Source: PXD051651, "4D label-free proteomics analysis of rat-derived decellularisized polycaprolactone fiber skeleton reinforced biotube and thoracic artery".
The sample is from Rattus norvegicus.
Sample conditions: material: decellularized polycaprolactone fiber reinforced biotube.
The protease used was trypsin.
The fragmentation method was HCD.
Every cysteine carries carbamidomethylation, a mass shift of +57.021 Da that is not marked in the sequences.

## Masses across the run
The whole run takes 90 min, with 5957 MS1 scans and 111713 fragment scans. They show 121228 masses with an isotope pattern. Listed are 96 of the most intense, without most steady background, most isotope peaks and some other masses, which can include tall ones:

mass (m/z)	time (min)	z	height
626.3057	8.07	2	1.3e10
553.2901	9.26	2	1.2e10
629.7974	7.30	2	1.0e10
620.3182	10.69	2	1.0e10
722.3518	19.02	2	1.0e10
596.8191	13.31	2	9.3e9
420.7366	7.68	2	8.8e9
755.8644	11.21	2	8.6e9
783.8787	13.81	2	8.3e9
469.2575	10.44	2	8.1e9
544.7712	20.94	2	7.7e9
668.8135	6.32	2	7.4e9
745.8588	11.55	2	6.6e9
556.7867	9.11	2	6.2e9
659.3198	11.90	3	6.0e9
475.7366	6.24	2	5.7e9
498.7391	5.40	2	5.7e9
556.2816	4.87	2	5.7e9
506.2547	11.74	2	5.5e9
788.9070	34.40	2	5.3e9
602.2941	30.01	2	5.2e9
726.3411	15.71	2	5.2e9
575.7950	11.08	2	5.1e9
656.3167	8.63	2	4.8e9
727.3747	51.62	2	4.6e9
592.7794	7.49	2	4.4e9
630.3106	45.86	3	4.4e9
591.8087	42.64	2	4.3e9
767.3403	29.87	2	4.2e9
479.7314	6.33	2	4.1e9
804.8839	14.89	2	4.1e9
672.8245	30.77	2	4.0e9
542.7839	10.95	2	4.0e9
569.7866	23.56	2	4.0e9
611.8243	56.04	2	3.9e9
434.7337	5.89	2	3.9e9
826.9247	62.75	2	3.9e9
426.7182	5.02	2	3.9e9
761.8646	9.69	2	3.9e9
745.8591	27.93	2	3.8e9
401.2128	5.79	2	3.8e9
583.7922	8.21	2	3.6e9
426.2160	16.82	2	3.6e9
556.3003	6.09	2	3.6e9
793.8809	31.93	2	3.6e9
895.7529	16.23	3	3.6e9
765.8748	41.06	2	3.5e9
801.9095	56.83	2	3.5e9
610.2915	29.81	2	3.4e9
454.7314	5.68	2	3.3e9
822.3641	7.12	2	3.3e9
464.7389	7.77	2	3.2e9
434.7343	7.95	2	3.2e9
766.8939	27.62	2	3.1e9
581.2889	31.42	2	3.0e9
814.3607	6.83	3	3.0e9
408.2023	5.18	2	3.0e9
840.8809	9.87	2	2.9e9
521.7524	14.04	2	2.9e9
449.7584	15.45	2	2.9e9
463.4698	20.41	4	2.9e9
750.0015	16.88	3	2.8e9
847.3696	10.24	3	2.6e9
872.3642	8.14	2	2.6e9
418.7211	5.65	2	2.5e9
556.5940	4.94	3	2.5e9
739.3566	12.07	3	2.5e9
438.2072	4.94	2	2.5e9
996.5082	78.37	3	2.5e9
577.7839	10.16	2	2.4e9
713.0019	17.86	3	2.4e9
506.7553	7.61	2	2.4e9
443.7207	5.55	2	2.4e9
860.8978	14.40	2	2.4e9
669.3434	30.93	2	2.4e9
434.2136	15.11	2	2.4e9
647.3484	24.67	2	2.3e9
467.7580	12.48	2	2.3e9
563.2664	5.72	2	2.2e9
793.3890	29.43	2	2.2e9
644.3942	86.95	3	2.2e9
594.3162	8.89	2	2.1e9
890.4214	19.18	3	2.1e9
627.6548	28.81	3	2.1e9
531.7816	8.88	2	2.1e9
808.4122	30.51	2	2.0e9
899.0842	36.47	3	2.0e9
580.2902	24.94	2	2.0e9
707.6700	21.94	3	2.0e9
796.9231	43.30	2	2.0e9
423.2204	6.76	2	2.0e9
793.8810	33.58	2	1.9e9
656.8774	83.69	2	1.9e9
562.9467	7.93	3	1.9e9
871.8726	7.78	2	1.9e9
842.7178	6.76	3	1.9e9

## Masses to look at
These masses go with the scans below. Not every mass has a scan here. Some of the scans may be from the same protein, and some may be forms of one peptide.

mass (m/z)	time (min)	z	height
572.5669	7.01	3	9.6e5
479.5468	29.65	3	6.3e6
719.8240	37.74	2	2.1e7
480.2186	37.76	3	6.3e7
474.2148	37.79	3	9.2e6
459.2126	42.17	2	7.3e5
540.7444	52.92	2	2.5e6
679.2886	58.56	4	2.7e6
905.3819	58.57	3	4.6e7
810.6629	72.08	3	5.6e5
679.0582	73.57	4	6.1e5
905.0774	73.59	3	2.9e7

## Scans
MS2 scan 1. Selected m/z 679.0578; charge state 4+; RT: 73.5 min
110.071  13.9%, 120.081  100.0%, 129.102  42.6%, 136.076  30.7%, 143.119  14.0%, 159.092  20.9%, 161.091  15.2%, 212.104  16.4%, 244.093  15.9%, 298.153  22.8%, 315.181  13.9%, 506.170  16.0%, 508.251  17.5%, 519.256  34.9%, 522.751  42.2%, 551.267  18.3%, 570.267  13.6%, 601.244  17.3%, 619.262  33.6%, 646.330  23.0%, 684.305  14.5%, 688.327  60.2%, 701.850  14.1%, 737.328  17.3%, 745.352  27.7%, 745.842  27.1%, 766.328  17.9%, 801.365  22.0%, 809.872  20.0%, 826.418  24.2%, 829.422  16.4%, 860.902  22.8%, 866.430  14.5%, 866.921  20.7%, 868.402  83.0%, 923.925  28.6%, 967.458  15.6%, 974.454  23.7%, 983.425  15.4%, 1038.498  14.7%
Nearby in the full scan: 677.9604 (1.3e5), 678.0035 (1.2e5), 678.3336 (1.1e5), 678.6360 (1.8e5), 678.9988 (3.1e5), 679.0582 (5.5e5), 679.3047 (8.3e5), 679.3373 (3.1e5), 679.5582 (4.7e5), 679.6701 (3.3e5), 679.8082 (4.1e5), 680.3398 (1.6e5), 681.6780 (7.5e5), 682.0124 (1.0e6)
Potential peptides:
  TSDSDIFTDIENPSSHVPEFSSSSK (90%)
Assigned peaks: [(161.091, "y(3)++"), (868.402, "y(8)+"), (967.458, "y(9)+"), (688.327, "y(13)++"), (745.352, "y(14)++"), (809.872, "y(15)++"), (866.430, "y(16)++"), (923.925, "y(17)++"), (974.454, "y(18)++"), (506.170, "b(5)+"), (619.262, "b(6)+"), (766.328, "b(7)+"), (129.102, "y(1)-H2O+"), (801.365, "y(15)-NH3++"), (601.244, "b(6)-H2O+"), (212.104, "int(NP)"), (244.093, "int(EN)"), (508.251, "int(PSSHV)"), (110.071, "imm H"), (120.081, "imm F")]

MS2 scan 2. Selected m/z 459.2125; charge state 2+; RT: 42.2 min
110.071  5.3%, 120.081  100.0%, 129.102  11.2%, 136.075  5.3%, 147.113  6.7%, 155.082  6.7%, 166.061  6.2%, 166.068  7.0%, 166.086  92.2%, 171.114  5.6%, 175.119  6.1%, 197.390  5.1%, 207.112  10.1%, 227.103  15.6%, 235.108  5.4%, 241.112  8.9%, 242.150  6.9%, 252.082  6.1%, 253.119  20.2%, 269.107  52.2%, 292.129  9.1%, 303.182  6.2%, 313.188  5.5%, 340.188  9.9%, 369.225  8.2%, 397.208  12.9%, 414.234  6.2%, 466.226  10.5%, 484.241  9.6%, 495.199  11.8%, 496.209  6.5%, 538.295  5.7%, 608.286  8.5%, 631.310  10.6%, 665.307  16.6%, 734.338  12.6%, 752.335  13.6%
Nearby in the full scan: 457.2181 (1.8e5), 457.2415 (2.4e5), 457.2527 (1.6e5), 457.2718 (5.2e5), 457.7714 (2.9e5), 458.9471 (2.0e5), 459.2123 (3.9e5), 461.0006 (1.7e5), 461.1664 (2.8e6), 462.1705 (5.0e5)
Potential peptides:
  MHPELGSF (98%)
Assigned peaks: [(166.086, "y(1)+"), (253.119, "y(2)+"), (269.107, "b(2)+"), (495.199, "b(4)+"), (608.286, "b(5)+"), (665.307, "b(6)+"), (752.335, "b(7)+"), (235.108, "y(2)-H2O+"), (292.129, "y(3)-H2O+"), (631.310, "y(6)-H2O+"), (241.112, "a(2)+"), (171.114, "int(LG)"), (227.103, "int(PE)"), (340.188, "int(PEL)"), (397.208, "int(PELG)"), (484.241, "int(PELGS)"), (110.071, "imm H"), (120.081, "imm F")]

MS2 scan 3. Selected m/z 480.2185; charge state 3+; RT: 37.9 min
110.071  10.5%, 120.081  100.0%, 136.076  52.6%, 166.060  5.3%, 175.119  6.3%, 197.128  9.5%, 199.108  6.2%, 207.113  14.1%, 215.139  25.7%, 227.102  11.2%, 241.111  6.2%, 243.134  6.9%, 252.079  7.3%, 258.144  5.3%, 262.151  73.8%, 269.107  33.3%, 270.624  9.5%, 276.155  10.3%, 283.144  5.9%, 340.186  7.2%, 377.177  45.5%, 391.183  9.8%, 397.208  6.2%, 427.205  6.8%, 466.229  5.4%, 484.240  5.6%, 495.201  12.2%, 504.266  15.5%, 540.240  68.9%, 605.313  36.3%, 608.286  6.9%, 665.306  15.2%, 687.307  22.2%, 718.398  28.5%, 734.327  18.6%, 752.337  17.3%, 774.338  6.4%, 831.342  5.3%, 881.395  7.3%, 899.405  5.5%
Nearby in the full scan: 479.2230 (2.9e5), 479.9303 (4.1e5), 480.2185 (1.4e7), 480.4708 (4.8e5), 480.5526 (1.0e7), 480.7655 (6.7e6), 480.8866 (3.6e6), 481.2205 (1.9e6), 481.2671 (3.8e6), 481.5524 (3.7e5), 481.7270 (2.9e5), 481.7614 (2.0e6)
Compared with scan 2, this peptide measures about 521.22 Da heavier. Shared peaks include that scan's b(2)+, b(4)+, b(5)+, b(6)+ and b(7)+. Moved by the same mass: that scan's y(1)+ to 687.307 (y(5)+ here), y(2)+ to 774.338 (y(6)+ here).
Potential peptides:
  MHPELGSFYDSR (99%)
Assigned peaks: [(175.119, "y(1)+"), (262.151, "y(2)+"), (377.177, "y(3)+"), (540.240, "y(4)+"), (270.624, "y(4)++"), (687.307, "y(5)+"), (774.338, "y(6)+"), (269.107, "b(2)+"), (495.201, "b(4)+"), (608.286, "b(5)+"), (665.306, "b(6)+"), (752.337, "b(7)+"), (899.405, "b(8)+"), (734.327, "b(7)-H2O+"), (881.395, "b(8)-H2O+"), (241.111, "a(2)+"), (199.108, "int(PE-CO)"), (215.139, "int(EL-CO)"), (227.102, "int(PE)"), (243.134, "int(EL)"), (258.144, "int(LGS)"), (340.186, "int(PEL)"), (397.208, "int(PELG)"), (484.240, "int(PELGS)"), (110.071, "imm H"), (120.081, "imm F"), (136.076, "imm Y")]

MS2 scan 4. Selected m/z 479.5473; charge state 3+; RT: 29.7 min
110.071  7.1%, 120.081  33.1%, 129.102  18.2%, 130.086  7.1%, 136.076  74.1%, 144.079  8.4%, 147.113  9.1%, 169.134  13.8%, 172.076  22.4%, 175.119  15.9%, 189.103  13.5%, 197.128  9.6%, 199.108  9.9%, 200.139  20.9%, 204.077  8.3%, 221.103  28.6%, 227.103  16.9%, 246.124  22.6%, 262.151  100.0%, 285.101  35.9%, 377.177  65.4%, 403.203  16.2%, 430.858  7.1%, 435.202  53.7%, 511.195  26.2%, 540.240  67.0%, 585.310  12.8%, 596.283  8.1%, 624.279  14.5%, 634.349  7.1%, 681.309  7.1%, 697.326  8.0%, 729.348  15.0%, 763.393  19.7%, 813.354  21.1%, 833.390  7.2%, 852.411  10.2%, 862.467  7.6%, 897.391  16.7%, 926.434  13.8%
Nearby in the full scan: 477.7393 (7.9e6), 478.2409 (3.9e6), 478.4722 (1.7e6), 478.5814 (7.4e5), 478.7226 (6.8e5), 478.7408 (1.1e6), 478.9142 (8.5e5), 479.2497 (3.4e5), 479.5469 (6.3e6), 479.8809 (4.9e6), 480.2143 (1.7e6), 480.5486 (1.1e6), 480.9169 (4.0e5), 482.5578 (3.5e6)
Against scan 3, the neutral mass is about 2.01 Da lighter. Shared peaks include that scan's y(1)+, y(2)+, y(3)+ and y(4)+. Shifted by that mass: that scan's b(8)+ to 897.391.
Potential peptides:
  M[Oxidation]HPELGS[Dehydrated]FYDSR (80%)
Assigned peaks: [(175.119, "y(1)+"), (262.151, "y(2)+"), (377.177, "y(3)+"), (540.240, "y(4)+"), (813.354, "y(7)+"), (926.434, "y(8)+"), (285.101, "b(2)+"), (511.195, "b(4)+"), (624.279, "b(5)+"), (897.391, "b(8)+"), (221.103, "b(2)-CH4SO+"), (833.390, "b(8)-CH4SO+"), (596.283, "a(5)+"), (199.108, "int(PE-CO)"), (227.103, "int(PE)"), (110.071, "imm H"), (120.081, "imm F"), (136.076, "imm Y")]

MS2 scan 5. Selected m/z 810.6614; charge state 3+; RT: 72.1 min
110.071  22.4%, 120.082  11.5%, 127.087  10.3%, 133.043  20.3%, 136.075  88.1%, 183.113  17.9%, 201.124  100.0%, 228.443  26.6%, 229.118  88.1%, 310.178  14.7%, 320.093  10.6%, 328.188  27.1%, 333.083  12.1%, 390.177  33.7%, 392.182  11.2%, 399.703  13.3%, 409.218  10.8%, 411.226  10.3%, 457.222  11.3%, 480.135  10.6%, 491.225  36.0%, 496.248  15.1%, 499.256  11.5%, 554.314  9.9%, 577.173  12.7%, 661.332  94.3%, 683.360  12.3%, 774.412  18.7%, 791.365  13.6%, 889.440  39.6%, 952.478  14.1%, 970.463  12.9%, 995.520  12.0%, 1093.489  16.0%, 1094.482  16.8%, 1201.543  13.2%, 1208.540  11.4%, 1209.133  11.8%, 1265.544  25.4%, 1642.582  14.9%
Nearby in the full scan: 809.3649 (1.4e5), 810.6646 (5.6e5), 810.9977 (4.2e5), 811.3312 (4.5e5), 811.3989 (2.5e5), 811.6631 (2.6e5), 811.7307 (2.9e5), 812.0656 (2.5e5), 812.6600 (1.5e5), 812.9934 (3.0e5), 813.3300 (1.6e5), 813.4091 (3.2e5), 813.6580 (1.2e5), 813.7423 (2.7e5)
Potential peptides:
  EVVTSDDGSDCGDGM[Oxidation]DLGLTHSF (90%)
Assigned peaks: [(390.177, "y(3)+"), (491.225, "y(4)+"), (661.332, "y(6)+"), (774.412, "y(7)+"), (889.440, "y(8)+"), (1093.489, "y(10)+"), (1265.544, "y(12)+"), (229.118, "b(2)+"), (328.188, "b(3)+"), (1201.543, "y(12)-CH4SO+"), (310.178, "b(3)-H2O+"), (411.226, "b(4)-H2O+"), (201.124, "a(2)+"), (320.093, "int(DGM[Oxidation])"), (333.083, "int(DCG)"), (409.218, "int(GLTH)"), (110.071, "imm H"), (120.082, "imm F"), (133.043, "imm C(cam)"), (1094.482, "y(10)+ isotope")]

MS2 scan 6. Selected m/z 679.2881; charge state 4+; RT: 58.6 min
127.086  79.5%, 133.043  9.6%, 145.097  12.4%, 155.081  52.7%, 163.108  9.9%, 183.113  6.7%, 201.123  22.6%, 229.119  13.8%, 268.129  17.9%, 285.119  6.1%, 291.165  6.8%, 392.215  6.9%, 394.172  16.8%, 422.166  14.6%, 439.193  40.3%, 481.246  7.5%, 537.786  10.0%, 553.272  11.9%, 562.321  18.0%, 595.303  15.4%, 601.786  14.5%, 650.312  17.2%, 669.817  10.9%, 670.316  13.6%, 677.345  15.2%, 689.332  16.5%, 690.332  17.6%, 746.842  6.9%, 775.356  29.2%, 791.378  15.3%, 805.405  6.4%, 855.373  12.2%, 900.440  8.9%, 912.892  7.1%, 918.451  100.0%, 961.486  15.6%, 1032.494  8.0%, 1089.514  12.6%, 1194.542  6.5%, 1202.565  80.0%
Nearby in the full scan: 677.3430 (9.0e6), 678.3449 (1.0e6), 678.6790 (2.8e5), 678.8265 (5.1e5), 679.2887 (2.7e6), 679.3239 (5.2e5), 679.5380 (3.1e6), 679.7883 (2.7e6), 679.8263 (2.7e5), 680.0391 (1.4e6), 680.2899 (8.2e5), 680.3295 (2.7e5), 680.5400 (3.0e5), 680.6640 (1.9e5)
Potential peptides:
  EVVTSDDGSDCGDGMDLGLTHSFSGR (90%)
Assigned peaks: [(553.272, "y(5)+"), (690.332, "y(6)+"), (791.378, "y(7)+"), (961.486, "y(9)+"), (481.246, "y(9)++"), (537.786, "y(10)++"), (595.303, "y(11)++"), (689.332, "y(13)++"), (746.842, "y(14)++"), (775.356, "y(15)++"), (855.373, "y(16)++"), (912.892, "y(17)++"), (229.119, "b(2)+"), (201.123, "a(2)+"), (133.043, "imm C(cam)")]

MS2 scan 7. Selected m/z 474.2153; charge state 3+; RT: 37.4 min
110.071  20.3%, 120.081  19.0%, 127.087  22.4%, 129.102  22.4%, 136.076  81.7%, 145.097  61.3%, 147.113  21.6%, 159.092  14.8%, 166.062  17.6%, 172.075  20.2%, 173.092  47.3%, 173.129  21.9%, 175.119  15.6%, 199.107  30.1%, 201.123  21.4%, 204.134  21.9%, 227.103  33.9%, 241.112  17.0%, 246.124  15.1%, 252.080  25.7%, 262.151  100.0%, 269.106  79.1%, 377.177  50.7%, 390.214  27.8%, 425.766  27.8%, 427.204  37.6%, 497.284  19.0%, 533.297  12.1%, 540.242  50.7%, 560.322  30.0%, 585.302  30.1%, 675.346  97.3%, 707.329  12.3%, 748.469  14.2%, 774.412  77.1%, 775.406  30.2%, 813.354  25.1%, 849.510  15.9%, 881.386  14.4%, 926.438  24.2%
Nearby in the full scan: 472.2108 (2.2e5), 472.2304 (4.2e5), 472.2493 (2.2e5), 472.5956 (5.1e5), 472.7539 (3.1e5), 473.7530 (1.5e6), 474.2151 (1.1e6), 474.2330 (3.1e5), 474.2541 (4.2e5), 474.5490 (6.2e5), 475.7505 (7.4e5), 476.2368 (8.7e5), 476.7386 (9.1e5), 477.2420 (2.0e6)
Relative to scan 3, this peptide measures about 18.01 Da lighter. Recurring here: scan 3's b(2)+, y(1)+, y(2)+, y(3)+ and y(4)+. Moved by the same mass: that scan's b(8)+ to 881.386.
Potential peptides:
  MHPELGS[Dehydrated]FYDSR (85%)
Assigned peaks: [(175.119, "y(1)+"), (262.151, "y(2)+"), (377.177, "y(3)+"), (540.242, "y(4)+"), (813.354, "y(7)+"), (926.438, "y(8)+"), (269.106, "b(2)+"), (881.386, "b(8)+"), (241.112, "a(2)+"), (110.071, "imm H"), (120.081, "imm F"), (136.076, "imm Y")]

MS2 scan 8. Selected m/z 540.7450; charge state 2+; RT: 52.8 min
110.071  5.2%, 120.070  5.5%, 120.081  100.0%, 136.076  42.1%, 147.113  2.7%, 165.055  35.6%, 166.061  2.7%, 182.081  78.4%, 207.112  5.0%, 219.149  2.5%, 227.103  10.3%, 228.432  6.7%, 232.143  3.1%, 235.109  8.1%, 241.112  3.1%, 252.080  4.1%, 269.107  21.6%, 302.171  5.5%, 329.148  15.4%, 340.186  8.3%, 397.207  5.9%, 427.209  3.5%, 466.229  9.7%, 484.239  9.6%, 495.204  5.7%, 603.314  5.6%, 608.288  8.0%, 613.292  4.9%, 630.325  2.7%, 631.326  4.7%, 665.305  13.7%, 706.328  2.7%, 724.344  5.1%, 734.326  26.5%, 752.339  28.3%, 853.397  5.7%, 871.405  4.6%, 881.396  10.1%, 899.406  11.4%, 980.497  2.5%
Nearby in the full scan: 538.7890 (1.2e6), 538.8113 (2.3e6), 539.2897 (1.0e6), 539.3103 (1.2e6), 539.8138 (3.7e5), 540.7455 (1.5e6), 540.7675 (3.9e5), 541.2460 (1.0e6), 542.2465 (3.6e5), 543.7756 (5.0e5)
Compared with scan 2, this peptide measures about 163.07 Da heavier. Shared peaks include scan 2's b(2)+, b(4)+, b(5)+, b(6)+ and b(7)+. Shifted by that mass: scan 2's y(1)+ to 329.148 (y(2)+ here).
Potential peptides:
  MHPELGSFY (99%)
Assigned peaks: [(182.081, "y(1)+"), (329.148, "y(2)+"), (269.107, "b(2)+"), (495.204, "b(4)+"), (608.288, "b(5)+"), (665.305, "b(6)+"), (752.339, "b(7)+"), (899.406, "b(8)+"), (734.326, "b(7)-H2O+"), (881.396, "b(8)-H2O+"), (241.112, "a(2)+"), (724.344, "a(7)+"), (207.112, "int(SF-CO)"), (227.103, "int(PE)"), (235.109, "int(SF)"), (340.186, "int(PEL)"), (397.207, "int(PELG)"), (484.239, "int(PELGS)"), (110.071, "imm H"), (120.081, "imm F"), (136.076, "imm Y")]

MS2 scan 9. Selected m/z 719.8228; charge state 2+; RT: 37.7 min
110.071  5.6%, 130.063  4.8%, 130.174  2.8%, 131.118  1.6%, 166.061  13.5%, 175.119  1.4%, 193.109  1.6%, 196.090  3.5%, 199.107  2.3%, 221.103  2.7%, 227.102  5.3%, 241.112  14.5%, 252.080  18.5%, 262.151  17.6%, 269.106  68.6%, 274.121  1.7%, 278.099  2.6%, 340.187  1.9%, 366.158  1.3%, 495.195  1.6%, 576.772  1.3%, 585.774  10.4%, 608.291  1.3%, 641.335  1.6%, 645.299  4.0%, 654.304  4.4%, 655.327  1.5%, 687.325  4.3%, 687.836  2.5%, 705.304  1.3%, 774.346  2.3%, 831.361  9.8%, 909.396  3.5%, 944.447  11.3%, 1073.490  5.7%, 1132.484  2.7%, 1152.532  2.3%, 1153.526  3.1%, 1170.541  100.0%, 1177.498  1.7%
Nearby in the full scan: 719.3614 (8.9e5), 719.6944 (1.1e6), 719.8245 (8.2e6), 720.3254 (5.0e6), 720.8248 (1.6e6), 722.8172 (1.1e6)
The same neutral mass as scan 3, in a different charge state and at about the same time. Recurring here: that scan's b(2)+, b(5)+, y(1)+, y(2)+ and y(6)+.
Potential peptides:
  MHPELGSFYDSR (99%)
Assigned peaks: [(175.119, "y(1)+"), (262.151, "y(2)+"), (774.346, "y(6)+"), (831.361, "y(7)+"), (944.447, "y(8)+"), (1073.490, "y(9)+"), (1170.541, "y(10)+"), (585.774, "y(10)++"), (654.304, "y(11)++"), (269.106, "b(2)+"), (366.158, "b(3)+"), (608.291, "b(5)+"), (1177.498, "b(10)+"), (1152.532, "y(10)-H2O+"), (576.772, "y(10)-H2O++"), (645.299, "y(11)-H2O++"), (241.112, "a(2)+"), (199.107, "int(PE-CO)"), (227.102, "int(PE)"), (340.187, "int(PEL)"), (110.071, "imm H"), (1153.526, "y(10)-H2O+ isotope")]

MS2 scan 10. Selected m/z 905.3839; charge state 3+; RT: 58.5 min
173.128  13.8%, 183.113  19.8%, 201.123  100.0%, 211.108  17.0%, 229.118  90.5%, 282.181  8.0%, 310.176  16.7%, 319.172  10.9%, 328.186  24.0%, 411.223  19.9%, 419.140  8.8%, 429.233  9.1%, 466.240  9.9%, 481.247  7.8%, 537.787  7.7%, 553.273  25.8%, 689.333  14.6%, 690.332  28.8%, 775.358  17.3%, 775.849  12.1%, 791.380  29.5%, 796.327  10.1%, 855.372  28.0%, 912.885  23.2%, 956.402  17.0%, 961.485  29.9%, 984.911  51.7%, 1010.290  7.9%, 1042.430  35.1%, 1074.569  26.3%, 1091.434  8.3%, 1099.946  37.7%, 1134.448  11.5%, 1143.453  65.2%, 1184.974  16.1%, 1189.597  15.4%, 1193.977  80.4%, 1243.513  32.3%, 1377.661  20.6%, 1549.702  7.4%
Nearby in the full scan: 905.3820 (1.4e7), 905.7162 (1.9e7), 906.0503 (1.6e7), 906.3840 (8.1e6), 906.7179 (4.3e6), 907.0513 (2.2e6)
Same neutral mass as scan 6, in a different charge state and at about the same time. Shared peaks include that scan's y(7)+, y(9)+, y(9)++, y(10)++, y(13)++, y(15)++, y(16)++ and y(17)++.
Potential peptides:
  EVVTSDDGSDCGDGMDLGLTHSFSGR (99%)
Assigned peaks: [(319.172, "y(3)+"), (466.240, "y(4)+"), (553.273, "y(5)+"), (690.332, "y(6)+"), (791.380, "y(7)+"), (961.485, "y(9)+"), (481.247, "y(9)++"), (1074.569, "y(10)+"), (537.787, "y(10)++"), (1189.597, "y(11)+"), (1377.661, "y(13)+"), (689.333, "y(13)++"), (1549.702, "y(15)+"), (775.358, "y(15)++"), (855.372, "y(16)++"), (912.885, "y(17)++"), (956.402, "y(18)++"), (984.911, "y(19)++"), (1042.430, "y(20)++"), (1099.946, "y(21)++"), (1143.453, "y(22)++"), (1193.977, "y(23)++"), (796.327, "y(23)+++"), (1243.513, "y(24)++"), (229.118, "b(2)+"), (328.186, "b(3)+"), (429.233, "b(4)+"), (1091.434, "y(21)-NH3++"), (1134.448, "y(22)-H2O++"), (1184.974, "y(23)-H2O++"), (211.108, "b(2)-H2O+"), (310.176, "b(3)-H2O+"), (411.223, "b(4)-H2O+"), (201.123, "a(2)+"), (419.140, "int(TSDD)")]

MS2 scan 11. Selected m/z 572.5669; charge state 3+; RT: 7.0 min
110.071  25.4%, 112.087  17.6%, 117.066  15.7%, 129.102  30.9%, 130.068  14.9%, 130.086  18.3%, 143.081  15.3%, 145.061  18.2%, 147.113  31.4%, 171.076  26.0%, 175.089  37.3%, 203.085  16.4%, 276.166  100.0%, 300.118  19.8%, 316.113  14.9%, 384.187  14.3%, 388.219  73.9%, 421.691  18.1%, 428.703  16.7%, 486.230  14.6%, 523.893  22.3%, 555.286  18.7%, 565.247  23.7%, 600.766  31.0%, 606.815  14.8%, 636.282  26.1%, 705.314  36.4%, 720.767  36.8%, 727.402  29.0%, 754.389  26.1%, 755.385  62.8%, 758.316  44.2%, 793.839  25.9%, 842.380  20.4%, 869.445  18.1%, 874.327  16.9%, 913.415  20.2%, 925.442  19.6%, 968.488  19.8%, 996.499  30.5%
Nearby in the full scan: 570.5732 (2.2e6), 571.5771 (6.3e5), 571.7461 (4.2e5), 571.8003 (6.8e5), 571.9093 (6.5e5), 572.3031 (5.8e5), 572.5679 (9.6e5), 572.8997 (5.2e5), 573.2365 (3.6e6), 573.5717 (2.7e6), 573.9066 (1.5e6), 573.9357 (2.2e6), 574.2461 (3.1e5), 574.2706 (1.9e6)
Potential peptides:
  M[Oxidation]AD[Dehydrated]EAASEAHQEGDTR (15%)
  M[Oxidation]ADE[Dehydrated]AASEAHQEGDTR (15%)
Assigned peaks, assuming the first: [(276.166, "y(2)+"), (705.314, "y(6)+"), (842.380, "y(7)+"), (421.691, "y(7)++"), (913.415, "y(8)+"), (565.247, "y(10)++"), (600.766, "y(11)++"), (636.282, "y(12)++"), (874.327, "b(9)+"), (720.767, "b(14)++"), (110.071, "imm H"), (112.087, "imm R-NH3")]

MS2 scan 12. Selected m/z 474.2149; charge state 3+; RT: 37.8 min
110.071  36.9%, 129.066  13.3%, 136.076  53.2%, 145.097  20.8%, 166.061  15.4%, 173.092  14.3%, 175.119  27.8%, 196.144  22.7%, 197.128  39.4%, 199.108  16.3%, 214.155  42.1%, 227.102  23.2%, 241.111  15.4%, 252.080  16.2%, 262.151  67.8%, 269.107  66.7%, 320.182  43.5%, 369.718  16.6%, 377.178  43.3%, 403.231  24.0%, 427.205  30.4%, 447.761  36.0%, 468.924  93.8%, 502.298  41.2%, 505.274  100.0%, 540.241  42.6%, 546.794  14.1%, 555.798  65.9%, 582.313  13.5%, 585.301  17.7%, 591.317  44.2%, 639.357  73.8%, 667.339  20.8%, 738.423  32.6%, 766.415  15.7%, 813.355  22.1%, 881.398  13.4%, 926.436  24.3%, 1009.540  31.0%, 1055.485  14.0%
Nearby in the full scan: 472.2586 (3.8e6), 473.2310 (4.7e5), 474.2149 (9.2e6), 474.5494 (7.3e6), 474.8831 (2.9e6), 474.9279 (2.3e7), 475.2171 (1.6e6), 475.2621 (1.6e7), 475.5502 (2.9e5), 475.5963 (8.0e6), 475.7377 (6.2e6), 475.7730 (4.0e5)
Same precursor as scan 7 and at about the same time. Recurring here: that scan's b(2)+, b(8)+, y(1)+, y(2)+, y(3)+, y(4)+, y(7)+ and y(8)+.
Potential peptides:
  MHPELGS[Dehydrated]FYDSR (85%)
Assigned peaks: [(175.119, "y(1)+"), (262.151, "y(2)+"), (377.178, "y(3)+"), (540.241, "y(4)+"), (813.355, "y(7)+"), (926.436, "y(8)+"), (1055.485, "y(9)+"), (269.107, "b(2)+"), (881.398, "b(8)+"), (241.111, "a(2)+"), (110.071, "imm H"), (136.076, "imm Y")]

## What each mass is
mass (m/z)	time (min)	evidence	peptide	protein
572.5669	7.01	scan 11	M[Oxidation]AD[Dehydrated]EAASEAHQEGDTR (only a guess)	Fga, if the peptide is right
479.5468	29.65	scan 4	M[Oxidation]HPELGS[Dehydrated]FYDSR (uncertain)	Fga, if the peptide is right
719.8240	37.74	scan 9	MHPELGSFYDSR	Fga
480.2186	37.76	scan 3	MHPELGSFYDSR	Fga
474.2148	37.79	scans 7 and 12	MHPELGS[Dehydrated]FYDSR	Fga
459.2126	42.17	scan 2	MHPELGSF	Fga
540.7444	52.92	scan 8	MHPELGSFY	Fga
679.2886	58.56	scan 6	EVVTSDDGSDCGDGMDLGLTHSFSGR	Fga
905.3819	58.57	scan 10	EVVTSDDGSDCGDGMDLGLTHSFSGR	Fga
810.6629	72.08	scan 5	EVVTSDDGSDCGDGM[Oxidation]DLGLTHSF	Fga
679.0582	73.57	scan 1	TSDSDIFTDIENPSSHVPEFSSSSK	Fga
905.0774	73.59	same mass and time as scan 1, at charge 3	TSDSDIFTDIENPSSHVPEFSSSSK	Fga

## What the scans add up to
- Scans 1, 2, 3, 5, 6, 7, 8, 9, 10 and 12: 6 peptides of Fibrinogen alpha chain (Fga, P06399). These scans cover residues 424-449, 456-467 and 482-506 of its 782 residues. Scans 4 and 11 may belong here too.